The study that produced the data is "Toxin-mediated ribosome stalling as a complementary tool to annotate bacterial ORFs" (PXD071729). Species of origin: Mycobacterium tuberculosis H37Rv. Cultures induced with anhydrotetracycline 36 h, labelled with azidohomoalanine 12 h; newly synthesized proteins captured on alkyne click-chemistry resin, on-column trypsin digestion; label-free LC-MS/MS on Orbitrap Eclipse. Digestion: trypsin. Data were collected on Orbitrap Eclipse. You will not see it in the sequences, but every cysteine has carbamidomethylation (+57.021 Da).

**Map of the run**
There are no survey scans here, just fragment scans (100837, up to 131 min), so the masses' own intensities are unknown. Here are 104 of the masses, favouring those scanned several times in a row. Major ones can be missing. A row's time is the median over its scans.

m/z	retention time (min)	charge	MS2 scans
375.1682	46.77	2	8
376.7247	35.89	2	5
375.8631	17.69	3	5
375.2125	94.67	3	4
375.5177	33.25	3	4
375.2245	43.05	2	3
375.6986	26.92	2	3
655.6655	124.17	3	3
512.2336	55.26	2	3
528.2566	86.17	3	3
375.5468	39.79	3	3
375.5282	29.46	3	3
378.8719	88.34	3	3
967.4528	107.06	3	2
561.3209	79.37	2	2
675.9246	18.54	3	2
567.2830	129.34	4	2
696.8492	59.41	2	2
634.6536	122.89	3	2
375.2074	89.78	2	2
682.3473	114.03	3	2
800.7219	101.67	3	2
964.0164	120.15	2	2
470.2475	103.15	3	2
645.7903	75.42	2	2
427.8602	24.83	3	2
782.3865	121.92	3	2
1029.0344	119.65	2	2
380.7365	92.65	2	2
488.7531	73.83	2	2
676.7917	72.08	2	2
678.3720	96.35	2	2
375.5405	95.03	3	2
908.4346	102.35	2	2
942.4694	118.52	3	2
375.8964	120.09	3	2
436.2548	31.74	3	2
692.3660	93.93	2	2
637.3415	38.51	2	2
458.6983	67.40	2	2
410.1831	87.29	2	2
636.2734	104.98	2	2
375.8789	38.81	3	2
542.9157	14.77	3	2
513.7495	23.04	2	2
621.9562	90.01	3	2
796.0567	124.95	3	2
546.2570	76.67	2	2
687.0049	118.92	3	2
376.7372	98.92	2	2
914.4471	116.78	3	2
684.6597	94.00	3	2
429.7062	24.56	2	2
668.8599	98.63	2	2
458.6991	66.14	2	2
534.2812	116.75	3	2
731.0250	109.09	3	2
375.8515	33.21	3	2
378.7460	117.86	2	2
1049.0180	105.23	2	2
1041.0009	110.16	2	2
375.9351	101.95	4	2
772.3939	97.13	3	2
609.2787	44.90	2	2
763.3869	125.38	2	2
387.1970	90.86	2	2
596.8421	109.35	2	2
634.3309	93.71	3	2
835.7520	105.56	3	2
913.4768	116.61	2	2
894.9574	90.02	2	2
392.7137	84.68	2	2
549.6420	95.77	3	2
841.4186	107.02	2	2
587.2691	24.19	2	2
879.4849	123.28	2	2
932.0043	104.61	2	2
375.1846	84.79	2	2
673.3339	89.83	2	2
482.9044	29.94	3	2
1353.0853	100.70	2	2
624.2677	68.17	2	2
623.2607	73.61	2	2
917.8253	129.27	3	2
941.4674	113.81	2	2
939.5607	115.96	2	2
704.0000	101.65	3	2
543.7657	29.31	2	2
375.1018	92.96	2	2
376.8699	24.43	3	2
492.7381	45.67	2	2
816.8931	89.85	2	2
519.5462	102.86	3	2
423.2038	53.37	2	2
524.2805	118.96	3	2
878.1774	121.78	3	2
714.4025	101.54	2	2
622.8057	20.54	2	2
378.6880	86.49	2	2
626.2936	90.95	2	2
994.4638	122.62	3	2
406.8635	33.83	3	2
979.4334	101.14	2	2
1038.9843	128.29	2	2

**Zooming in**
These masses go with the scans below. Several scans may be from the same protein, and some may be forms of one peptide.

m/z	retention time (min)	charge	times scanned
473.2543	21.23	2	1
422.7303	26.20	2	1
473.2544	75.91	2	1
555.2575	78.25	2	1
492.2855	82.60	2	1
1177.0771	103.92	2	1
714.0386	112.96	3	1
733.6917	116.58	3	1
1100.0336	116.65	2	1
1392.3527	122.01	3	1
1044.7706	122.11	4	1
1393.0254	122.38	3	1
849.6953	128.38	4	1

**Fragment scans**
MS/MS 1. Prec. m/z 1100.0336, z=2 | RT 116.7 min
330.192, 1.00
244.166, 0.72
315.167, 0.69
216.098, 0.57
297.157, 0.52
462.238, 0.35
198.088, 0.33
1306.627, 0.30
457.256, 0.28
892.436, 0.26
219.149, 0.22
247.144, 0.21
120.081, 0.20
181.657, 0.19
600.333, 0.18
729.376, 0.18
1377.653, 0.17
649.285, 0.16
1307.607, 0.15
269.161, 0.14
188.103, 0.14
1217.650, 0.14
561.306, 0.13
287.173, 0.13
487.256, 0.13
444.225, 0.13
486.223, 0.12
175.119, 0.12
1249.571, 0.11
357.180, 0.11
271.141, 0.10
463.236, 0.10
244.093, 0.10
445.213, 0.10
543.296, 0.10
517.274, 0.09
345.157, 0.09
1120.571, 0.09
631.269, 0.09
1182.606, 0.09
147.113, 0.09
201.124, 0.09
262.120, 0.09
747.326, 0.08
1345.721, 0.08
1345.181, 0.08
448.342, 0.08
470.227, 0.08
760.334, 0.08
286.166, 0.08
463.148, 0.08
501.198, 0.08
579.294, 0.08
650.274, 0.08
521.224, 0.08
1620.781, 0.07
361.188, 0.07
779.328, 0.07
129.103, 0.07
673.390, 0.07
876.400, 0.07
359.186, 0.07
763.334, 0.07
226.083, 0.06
Assignments: 120.081 [Imm-F] | 129.103 [y1-H2O] | 147.113 [y1] | 188.103 [a2] | 198.088 [b2-H2O] | 201.124 [int. TV] | 216.098 [b2] | 219.149 [int. VF-CO] | 244.093 [int. QD] | 244.166 [y2] | 247.144 [int. VF] | 262.120 [int. FN] | 287.173 [a3] | 297.157 [b3-H2O] | 315.167 [b3] | 357.180 [int. LQD] | 359.186 [y3] | 361.188 [int. VFN] | 444.225 [b4-H2O] | 445.213 [b4-NH3] | 462.238 [b4] | 470.227 [y4-NH3] | 486.223 [int. ELQD] | 487.256 [y4] | 521.224 [int. EEVY] | 543.296 [b5-H2O] | 561.306 [b5] | 600.333 [y5] | 729.376 [y6] | 892.436 [y7] | 1120.571 [y9] | 1249.571 [y10] | 1306.627 [y11] | 1307.607 [b12] | 1377.653 [y12] | 1620.781 [y14-H2O]
Proposed peptides: {"NTVFVFNAGEEVYELQDPK": "99%"}
Source protein: Conserved protein (Rv2114, O33249)

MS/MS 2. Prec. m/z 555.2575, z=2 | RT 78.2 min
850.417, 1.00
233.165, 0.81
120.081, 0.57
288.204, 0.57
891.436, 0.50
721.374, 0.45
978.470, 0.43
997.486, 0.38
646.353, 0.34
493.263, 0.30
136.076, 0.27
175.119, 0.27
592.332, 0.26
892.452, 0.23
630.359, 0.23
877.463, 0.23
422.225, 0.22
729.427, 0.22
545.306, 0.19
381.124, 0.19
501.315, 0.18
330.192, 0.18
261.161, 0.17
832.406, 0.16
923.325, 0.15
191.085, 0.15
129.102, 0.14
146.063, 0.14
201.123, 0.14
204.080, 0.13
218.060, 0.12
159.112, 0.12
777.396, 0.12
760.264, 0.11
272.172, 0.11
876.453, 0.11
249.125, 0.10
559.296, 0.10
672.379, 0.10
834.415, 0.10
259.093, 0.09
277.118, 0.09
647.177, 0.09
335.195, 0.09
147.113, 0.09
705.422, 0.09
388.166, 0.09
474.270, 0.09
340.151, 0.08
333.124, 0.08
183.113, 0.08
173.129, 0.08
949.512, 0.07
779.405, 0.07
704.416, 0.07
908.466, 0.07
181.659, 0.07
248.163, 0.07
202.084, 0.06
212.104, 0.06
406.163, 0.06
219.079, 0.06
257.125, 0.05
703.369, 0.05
Assignments: 175.119 [y1] | 191.085 [a2] | 202.084 [int. SGG] | 219.079 [b2] | 288.204 [y2] | 333.124 [b4] | 474.270 [y4] | 545.306 [y5] | 646.353 [y6] | 777.396 [y7] | 834.415 [y8] | 891.436 [y9] | 978.470 [y10]
Proposed peptides: {"MSGGMTAADLR": "99%"}
Source protein: Alanine--tRNA ligase (alaS, P9WFW7)
Probably mixed in: LFEEVASSTK (2+), giving 147.113 [y1] | 248.163 [y2] | 261.161 [b2] | 335.195 [y3] | 422.225 [y4] | 493.263 [y5] | 592.332 [y6] | 721.374 [y7] | 850.417 [y8] | 997.486 [y9]

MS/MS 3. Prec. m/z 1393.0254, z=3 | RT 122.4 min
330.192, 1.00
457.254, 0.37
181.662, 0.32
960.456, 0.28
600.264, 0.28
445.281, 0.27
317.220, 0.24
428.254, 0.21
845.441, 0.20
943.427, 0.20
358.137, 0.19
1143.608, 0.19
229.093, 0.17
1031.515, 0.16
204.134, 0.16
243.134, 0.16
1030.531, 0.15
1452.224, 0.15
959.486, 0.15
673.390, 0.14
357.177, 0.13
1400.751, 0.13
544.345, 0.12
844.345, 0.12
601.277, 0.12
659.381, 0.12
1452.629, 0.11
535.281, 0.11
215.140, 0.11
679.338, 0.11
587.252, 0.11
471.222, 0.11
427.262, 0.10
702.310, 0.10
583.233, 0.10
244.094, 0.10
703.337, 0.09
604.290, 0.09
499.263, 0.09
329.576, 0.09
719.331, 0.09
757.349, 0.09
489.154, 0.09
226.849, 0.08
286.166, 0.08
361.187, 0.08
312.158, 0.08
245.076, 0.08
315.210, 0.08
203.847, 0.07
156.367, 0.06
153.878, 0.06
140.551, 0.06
Assignments: 204.134 [y2] | 215.140 [a2] | 229.093 [int. NN] | 243.134 [b2] | 244.094 [int. EN] | 312.158 [int. PVD] | 317.220 [y3] | 357.177 [b3] | 358.137 [int. ENN] | 361.187 [int. FNV] | 428.254 [y4-NH3] | 445.281 [y4] | 471.222 [b4] | 499.263 [int. VNRE] | 544.345 [y5] | 583.233 [b5-NH3] | 600.264 [b5] | 673.390 [y6] | 844.345 [b7-NH3] | 845.441 [y8] | 943.427 [b8-NH3] | 959.486 [y9] | 960.456 [b8] | 1030.531 [y10] | 1143.608 [y11] | 1400.751 [y14]
Proposed peptides: {"LENNEFNVVDVGSLNGTYVNREPVDSAVLANGDEVQIGK isolated at M+2": "55%", "LENNEFNVVDVGSLN(deam)GTYVNREPVDSAVLANGDEVQIGK isolated at M+1": "30%", "LENNEFNVVDVGSLNGTYVN(deam)REPVDSAVLANGDEVQIGK isolated at M+1": "5%"}
Source protein: Glycogen accumulation regulator GarA (garA, P9WJA9)

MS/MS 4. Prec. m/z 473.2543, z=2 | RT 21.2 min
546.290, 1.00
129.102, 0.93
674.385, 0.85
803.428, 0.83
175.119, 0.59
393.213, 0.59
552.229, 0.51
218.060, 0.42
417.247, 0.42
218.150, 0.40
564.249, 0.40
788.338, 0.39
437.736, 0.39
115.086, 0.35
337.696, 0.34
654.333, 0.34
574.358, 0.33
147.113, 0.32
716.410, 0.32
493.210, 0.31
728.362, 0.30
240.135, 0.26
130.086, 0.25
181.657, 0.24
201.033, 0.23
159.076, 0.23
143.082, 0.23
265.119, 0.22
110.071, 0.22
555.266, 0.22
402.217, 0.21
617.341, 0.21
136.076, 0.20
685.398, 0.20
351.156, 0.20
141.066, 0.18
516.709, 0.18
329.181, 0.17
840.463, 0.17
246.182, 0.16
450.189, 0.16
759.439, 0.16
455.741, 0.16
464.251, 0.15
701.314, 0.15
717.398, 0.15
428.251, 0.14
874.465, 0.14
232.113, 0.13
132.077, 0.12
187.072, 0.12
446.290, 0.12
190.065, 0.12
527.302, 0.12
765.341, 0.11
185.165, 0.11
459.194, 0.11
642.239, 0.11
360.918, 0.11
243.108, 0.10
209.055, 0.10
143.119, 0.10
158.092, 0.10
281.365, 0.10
Assignments: 115.086 [a2] | 143.082 [b2] | 158.092 [y1-NH3] | 175.119 [y1] | 329.181 [y5-NH3^2] | 337.696 [y5^2] | 393.213 [y6-H2O^2] | 402.217 [y6^2] | 417.247 [y3] | 437.736 [y7^2] | 464.251 [prec-H2O^2] | 546.290 [y4] | 674.385 [y5] | 803.428 [y6] | 874.465 [y7]
Proposed peptides: {"AAEKELER": "99%"}
Source protein: Alanine--tRNA ligase (alaS, P9WFW7)

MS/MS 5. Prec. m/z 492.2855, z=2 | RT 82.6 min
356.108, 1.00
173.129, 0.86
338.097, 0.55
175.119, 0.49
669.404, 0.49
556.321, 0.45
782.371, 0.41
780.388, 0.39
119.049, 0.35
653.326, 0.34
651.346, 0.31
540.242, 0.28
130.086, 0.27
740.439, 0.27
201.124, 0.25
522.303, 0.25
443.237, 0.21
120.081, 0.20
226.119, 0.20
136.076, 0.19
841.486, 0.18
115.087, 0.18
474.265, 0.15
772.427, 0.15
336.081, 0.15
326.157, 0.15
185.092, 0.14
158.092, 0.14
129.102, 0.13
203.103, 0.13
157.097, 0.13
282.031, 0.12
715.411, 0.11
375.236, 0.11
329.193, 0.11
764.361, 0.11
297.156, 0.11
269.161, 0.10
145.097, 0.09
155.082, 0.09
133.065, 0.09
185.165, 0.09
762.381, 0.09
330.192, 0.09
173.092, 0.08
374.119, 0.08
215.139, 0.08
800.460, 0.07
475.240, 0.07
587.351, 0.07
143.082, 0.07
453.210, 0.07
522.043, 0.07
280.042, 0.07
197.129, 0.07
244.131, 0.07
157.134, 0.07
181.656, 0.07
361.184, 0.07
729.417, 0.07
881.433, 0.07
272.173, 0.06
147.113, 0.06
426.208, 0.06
Assignments: 115.087 [a2] | 143.082 [b2] | 158.092 [y1-NH3] | 175.119 [y1] | 226.119 [b3-H2O] | 244.131 [b3] | 272.173 [y2] | 297.156 [b4-H2O] | 329.193 [y3] | 426.208 [y4-NH3] | 443.237 [y4] | 556.321 [y5] | 669.404 [y6] | 740.439 [y7] | 841.486 [y8]
Proposed peptides: {"AATALLNGPR": "99%"}
Source protein: Conserved protein (Rv2114, O33249)

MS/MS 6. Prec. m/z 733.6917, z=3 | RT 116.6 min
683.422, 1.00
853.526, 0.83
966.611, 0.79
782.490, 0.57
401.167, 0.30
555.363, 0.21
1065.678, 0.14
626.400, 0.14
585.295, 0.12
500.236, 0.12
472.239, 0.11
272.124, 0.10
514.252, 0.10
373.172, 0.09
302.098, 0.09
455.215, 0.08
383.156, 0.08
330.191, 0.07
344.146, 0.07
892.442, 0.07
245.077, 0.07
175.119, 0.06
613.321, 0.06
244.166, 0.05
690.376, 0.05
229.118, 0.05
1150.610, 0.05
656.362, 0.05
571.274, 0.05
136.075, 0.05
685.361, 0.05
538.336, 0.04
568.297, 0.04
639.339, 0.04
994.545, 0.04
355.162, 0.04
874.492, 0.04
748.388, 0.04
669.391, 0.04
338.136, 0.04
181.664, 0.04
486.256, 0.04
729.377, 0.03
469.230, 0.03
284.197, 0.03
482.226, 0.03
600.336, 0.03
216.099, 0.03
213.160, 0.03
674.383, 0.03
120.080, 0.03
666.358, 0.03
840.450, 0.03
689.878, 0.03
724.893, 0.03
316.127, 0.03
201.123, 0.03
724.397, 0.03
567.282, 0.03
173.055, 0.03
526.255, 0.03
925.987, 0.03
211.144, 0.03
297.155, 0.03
Same neutral mass as scan 1, in a different charge state and at about the same time. Shared peaks include that scan's b2, y2, y5, y6 and y7.
Assignments: 120.080 [Imm-F] | 136.075 [Imm-Y] | 216.099 [b2] | 244.166 [y2] | 297.155 [b3-H2O] | 600.336 [y5] | 729.377 [y6] | 892.442 [y7]
Proposed peptides: {"NTVFVFNAGEEVYELQDPK": "90%"}
Source protein: Conserved protein (Rv2114, O33249)
Probably mixed in: VGDEVLAVGAPLGLR (2+), giving 175.119 [y1] | 272.124 [b3] | 401.167 [b4] | 500.236 [b5] | 555.363 [y5] | 613.321 [b6] | 626.400 [y6] | 683.422 [y7] | 782.490 [y8] | 840.450 [b9] | 853.526 [y9] | 966.611 [y10] | 1065.678 [y11]

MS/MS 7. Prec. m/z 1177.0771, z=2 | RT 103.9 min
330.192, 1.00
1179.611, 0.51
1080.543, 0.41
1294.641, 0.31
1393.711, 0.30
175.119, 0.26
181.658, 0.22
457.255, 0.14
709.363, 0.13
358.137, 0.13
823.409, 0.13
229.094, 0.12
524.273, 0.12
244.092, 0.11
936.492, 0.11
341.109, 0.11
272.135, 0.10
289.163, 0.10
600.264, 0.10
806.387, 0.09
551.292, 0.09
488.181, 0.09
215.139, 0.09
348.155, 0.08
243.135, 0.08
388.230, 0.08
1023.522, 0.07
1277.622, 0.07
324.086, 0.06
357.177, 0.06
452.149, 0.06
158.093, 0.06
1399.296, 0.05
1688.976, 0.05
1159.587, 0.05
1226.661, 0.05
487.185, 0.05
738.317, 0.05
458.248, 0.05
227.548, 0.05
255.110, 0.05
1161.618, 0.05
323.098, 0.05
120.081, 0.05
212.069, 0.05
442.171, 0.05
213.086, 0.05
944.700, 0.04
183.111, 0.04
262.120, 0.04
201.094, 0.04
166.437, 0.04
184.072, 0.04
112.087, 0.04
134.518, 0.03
Assignments: 112.087 [Imm-R-NH3] | 120.081 [Imm-F] | 158.093 [y1-NH3] | 175.119 [y1] | 215.139 [a2] | 229.094 [int. NN] | 243.135 [b2] | 244.092 [int. EN] | 262.120 [int. FN] | 272.135 [y2-NH3] | 289.163 [y2] | 357.177 [b3] | 358.137 [int. ENN] | 388.230 [y3] | 551.292 [y4] | 600.264 [b5] | 709.363 [y6] | 806.387 [y7-NH3] | 823.409 [y7] | 936.492 [y8] | 1023.522 [y9] | 1080.543 [y10] | 1179.611 [y11] | 1277.622 [y12-NH3] | 1294.641 [y12] | 1393.711 [y13]
Proposed peptides: {"LENNEFNVVDVGSLNGTYVNR": "99%"}
Source protein: Glycogen accumulation regulator GarA (garA, P9WJA9)

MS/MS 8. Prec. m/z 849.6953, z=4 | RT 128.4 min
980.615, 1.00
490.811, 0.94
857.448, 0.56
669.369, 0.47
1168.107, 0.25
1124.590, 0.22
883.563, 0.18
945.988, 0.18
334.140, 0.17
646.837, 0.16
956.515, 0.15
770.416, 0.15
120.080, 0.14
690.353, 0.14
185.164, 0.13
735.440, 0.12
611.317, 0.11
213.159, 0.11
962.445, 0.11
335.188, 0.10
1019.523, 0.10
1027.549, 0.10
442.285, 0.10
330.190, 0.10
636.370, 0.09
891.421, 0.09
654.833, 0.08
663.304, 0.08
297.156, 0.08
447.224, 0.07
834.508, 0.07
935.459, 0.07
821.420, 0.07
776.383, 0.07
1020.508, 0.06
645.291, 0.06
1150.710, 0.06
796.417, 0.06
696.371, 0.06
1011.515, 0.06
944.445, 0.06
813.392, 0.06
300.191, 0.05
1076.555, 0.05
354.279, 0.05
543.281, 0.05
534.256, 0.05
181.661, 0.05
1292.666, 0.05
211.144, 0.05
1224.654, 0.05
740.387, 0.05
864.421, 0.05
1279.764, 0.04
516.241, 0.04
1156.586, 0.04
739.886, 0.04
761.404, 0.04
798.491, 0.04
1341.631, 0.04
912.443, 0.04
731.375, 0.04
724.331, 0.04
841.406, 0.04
Assignments: 120.080 [Imm-F] | 211.144 [int. LP] | 297.156 [int. PAQ] | 334.140 [b3] | 442.285 [y9^2] | 447.224 [b4] | 490.811 [y10^2] | 516.241 [b5-H2O] | 534.256 [b5] | 645.291 [b6-H2O] | 663.304 [b6] | 776.383 [b7] | 883.563 [y9] | 944.445 [b9-H2O] | 962.445 [b9] | 980.615 [y10] | 1150.710 [y12] | 1279.764 [y13]
Proposed peptides: {"ADFLSELDAPAQAGTESAVSGVEGLPPGSALLVVK": "90%"}
Source protein: Glycogen accumulation regulator GarA (garA, P9WJA9)
Probably mixed in: VLSPLFPRPDTPAEAVSTPQTRPA (3+), giving 213.159 [b2] | 300.191 [b3] | 669.369 [y6] | 770.416 [y7] | 857.448 [y8] | 956.515 [y9] | 1027.549 [y10]

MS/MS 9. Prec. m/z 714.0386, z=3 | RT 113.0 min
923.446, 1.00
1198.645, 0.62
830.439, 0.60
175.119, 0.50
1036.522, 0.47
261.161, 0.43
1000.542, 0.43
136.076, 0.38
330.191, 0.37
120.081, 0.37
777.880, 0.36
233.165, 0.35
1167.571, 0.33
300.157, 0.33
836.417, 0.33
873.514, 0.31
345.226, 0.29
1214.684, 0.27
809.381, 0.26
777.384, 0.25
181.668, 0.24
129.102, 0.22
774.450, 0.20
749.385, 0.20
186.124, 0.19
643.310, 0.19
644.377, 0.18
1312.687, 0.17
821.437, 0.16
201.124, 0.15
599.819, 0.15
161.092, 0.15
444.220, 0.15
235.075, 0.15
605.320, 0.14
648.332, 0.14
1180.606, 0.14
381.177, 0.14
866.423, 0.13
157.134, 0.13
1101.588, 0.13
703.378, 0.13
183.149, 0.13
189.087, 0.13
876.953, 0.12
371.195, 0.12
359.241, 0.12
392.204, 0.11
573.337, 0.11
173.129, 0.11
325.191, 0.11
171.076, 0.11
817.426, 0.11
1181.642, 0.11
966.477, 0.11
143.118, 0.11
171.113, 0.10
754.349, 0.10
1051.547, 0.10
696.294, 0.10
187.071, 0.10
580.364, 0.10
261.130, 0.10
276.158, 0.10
Assignments: 175.119 [y1] | 187.071 [b2] | 300.157 [b3] | 345.226 [y3] | 371.195 [b4] | 573.337 [y5] | 599.819 [y12^2] | 643.310 [b7] | 644.377 [y6] | 648.332 [y13-NH3^2] | 821.437 [y17^2] | 830.439 [y8] | 876.953 [y18-NH3^2] | 1000.542 [y10] | 1101.588 [y11] | 1198.645 [y12] | 1312.687 [y13]
Proposed peptides: {"ADLAQGSGKNPTGIDAALDAVR": "99%"}
Source protein: Alanine--tRNA ligase (alaS, P9WFW7)
Probably mixed in: LFMLSSTSSDALR (2+), giving 261.161 [b2] | 359.241 [y3] | 392.204 [b3] | 749.385 [y7] | 836.417 [y8] | 923.446 [y9] | 1167.571 [y11]

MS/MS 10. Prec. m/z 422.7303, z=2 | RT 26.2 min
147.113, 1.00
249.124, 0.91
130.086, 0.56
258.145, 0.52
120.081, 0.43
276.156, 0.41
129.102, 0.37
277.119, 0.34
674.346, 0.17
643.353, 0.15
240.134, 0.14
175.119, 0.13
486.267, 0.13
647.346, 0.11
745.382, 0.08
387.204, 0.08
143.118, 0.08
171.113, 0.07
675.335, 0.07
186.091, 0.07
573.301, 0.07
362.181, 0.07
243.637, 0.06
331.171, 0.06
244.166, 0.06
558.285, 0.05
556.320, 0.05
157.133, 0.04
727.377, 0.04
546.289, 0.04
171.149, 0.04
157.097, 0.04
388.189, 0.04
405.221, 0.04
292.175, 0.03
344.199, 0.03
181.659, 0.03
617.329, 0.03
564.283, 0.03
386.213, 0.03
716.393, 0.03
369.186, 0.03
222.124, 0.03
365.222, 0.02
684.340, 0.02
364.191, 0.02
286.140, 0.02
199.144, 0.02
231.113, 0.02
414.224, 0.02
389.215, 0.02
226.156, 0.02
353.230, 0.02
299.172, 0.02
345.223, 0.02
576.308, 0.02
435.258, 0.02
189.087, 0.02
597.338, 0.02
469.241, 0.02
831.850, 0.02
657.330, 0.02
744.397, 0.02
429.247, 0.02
Assignments: 143.118 [a2] | 171.113 [b2] | 175.119 [y1] | 243.637 [y4^2] | 244.166 [a3] | 364.191 [y7-H2O^2] | 389.215 [y3] | 469.241 [y4-NH3] | 486.267 [y4] | 573.301 [y5] | 674.346 [y6] | 727.377 [y7-H2O] | 745.382 [y7]
Proposed peptides: {"VATSPVDR": "90%"}
Source protein: Helicase ATP-binding domain-containing protein (Rv1179c, O50435)

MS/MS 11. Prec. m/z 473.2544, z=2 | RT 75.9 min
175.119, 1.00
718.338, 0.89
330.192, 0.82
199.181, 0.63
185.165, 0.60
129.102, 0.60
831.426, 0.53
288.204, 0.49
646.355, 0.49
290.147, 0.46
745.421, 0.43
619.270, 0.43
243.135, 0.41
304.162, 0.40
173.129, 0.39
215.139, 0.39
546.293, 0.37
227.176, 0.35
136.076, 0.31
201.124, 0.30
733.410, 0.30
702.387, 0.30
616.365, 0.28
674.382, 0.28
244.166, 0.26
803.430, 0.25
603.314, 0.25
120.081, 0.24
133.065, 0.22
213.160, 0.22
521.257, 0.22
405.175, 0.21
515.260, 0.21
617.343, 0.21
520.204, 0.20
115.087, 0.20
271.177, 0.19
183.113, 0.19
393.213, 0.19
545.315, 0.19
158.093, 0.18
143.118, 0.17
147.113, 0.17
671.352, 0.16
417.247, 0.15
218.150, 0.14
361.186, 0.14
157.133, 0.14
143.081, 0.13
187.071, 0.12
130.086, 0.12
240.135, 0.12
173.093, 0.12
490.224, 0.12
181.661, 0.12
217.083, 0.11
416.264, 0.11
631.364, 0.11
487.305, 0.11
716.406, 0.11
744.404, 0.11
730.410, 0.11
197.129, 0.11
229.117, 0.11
The same precursor as scan 4, but 55 min later. Shared peaks include scan 4's b2, y1, y3, y4, y5 and y6.
Assignments: 115.087 [a2] | 143.081 [b2] | 158.093 [y1-NH3] | 175.119 [y1] | 304.162 [y2] | 393.213 [y6-H2O^2] | 417.247 [y3] | 546.293 [y4] | 674.382 [y5] | 803.430 [y6]
Proposed peptides: {"AAEKELER": "99%"}
Source protein: Alanine--tRNA ligase (alaS, P9WFW7)
Probably mixed in: ILVVDDDR (2+), giving 227.176 [b2] | 290.147 [y2] | 405.175 [y3] | 520.204 [y4] | 619.270 [y5] | 718.338 [y6] | 831.426 [y7]

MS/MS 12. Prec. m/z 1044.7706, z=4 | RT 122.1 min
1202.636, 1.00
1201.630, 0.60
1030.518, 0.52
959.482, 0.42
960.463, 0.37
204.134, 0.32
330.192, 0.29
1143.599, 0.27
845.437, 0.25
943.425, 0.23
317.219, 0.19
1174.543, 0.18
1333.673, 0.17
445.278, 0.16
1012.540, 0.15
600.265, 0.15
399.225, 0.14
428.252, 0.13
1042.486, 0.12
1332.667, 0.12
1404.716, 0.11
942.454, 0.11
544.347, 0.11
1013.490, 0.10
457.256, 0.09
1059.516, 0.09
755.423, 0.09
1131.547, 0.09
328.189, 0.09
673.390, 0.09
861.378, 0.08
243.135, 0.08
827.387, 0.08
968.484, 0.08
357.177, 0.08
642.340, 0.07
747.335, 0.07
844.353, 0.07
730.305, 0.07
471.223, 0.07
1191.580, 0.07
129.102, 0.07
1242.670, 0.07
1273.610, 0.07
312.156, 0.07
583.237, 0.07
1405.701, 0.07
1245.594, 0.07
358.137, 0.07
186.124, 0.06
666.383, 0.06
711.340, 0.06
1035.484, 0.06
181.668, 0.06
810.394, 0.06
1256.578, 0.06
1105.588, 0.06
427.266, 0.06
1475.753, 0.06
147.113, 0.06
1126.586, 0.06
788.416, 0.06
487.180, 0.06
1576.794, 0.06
Assignments: 129.102 [y1-H2O] | 147.113 [y1] | 186.124 [y2-H2O] | 204.134 [y2] | 243.135 [b2] | 312.156 [int. PVD] | 317.219 [y3] | 328.189 [y6-H2O^2] | 357.177 [b3] | 358.137 [int. ENN] | 427.266 [y4-H2O] | 428.252 [y4-NH3] | 445.278 [y4] | 471.223 [b4] | 487.180 [int. ENNE] | 544.347 [y5] | 583.237 [b5-NH3] | 600.265 [b5] | 673.390 [y6] | 730.305 [b6-NH3] | 747.335 [b6] | 788.416 [y7] | 844.353 [b7-NH3] | 845.437 [y8] | 861.378 [b7] | 942.454 [y9-NH3] | 943.425 [b8-NH3] | 959.482 [y9] | 1013.490 [y10-NH3] | 1030.518 [y10] | 1042.486 [b9-NH3] | 1059.516 [b9] | 1105.588 [y21^2] | 1126.586 [y11-NH3] | 1143.599 [y11] | 1174.543 [b10] | 1242.670 [y12] | 1256.578 [b11-NH3] | 1273.610 [b11]
Proposed peptides: {"LENNEFNVVDVGSLNGTYVNREPVDSAVLANGDEVQIGK isolated at M+1": "95%", "LENNEFNVVDVGSLN(deam)GTYVNREPVDSAVLANGDEVQIGK": "5%"}
Source protein: Glycogen accumulation regulator GarA (garA, P9WJA9)

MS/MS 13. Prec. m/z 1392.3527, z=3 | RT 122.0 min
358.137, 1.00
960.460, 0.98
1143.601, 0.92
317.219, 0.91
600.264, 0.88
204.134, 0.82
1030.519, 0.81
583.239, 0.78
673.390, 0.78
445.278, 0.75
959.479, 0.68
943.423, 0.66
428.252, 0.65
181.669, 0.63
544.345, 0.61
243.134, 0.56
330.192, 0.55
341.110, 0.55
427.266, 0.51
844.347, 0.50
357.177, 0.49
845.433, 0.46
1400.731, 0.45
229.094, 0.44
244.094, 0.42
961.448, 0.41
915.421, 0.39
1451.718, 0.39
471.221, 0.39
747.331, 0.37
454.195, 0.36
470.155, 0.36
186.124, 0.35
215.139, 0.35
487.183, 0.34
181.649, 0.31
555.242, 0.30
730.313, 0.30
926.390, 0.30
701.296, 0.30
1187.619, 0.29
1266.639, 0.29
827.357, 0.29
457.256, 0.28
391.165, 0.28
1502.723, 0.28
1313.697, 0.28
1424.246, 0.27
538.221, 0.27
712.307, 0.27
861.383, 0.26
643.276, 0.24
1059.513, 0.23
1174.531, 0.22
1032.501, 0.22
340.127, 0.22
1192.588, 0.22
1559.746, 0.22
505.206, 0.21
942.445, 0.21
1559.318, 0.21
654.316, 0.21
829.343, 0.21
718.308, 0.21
Compared with scan 7, this peptide measures about 1821.90 Da heavier. The peaks in common include scan 7's b2, b3 and b5.
Assignments: 186.124 [y2-H2O] | 204.134 [y2] | 215.139 [a2] | 229.094 [int. NN] | 243.134 [b2] | 244.094 [int. EN] | 317.219 [y3] | 340.127 [int. ENN-H2O] | 357.177 [b3] | 358.137 [int. ENN] | 427.266 [y4-H2O] | 428.252 [y4-NH3] | 445.278 [y4] | 454.195 [b4-NH3] | 471.221 [b4] | 487.183 [int. ENNE] | 505.206 [int. NNEF] | 544.345 [y5] | 583.239 [b5-NH3] | 600.264 [b5] | 673.390 [y6] | 730.313 [b6-NH3] | 747.331 [b6] | 844.347 [b7-NH3] | 845.433 [y8] | 861.383 [b7] | 942.445 [b8-H2O] | 943.423 [b8-NH3] | 959.479 [y9] | 1030.519 [y10] | 1059.513 [b9] | 1143.601 [y11] | 1174.531 [b10] | 1313.697 [y13] | 1400.731 [y14] | 1451.718 [y28^2]
Proposed peptides: {"LENNEFNVVDVGSLNGTYVNREPVDSAVLANGDEVQIGK": "99%"}
Source protein: Glycogen accumulation regulator GarA (garA, P9WJA9)

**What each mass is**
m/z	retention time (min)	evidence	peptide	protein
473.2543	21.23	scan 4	AAEKELER	alaS
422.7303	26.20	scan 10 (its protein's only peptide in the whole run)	VATSPVDR	Helicase ATP-binding domain-containing protein (O50435) (rests on one peptide)
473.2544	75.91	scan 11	AAEKELER	alaS
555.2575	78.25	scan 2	MSGGMTAADLR	alaS
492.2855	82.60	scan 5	AATALLNGPR	Conserved protein (O33249)
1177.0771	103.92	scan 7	LENNEFNVVDVGSLNGTYVNR	garA
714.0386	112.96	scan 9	ADLAQGSGKNPTGIDAALDAVR	alaS
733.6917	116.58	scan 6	NTVFVFNAGEEVYELQDPK	Conserved protein (O33249)
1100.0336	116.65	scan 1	NTVFVFNAGEEVYELQDPK	Conserved protein (O33249)
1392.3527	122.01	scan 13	LENNEFNVVDVGSLNGTYVNREPVDSAVLANGDEVQIGK	garA
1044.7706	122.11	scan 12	LENNEFNVVDVGSLNGTYVNREPVDSAVLANGDEVQIGK isolated at M+1	garA
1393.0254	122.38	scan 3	LENNEFNVVDVGSLNGTYVNREPVDSAVLANGDEVQIGK isolated at M+2 (uncertain)	garA
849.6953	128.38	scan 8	ADFLSELDAPAQAGTESAVSGVEGLPPGSALLVVK	garA

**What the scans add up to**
- Scans 1, 5 and 6: 2 peptides of Conserved protein (Rv2114, O33249). These scans cover residues 60-69 and 118-136 of its 207 residues.
- Scans 2, 4, 9 and 11: 3 peptides of Alanine--tRNA ligase (alaS, P9WFW7). These scans cover residues 762-769, 799-809 and 873-894 of its 904 residues.
- Scans 3, 7, 8, 12 and 13: 3 peptides of Glycogen accumulation regulator GarA (garA, P9WJA9). These scans cover residues 27-61 and 103-141 of its 162 residues.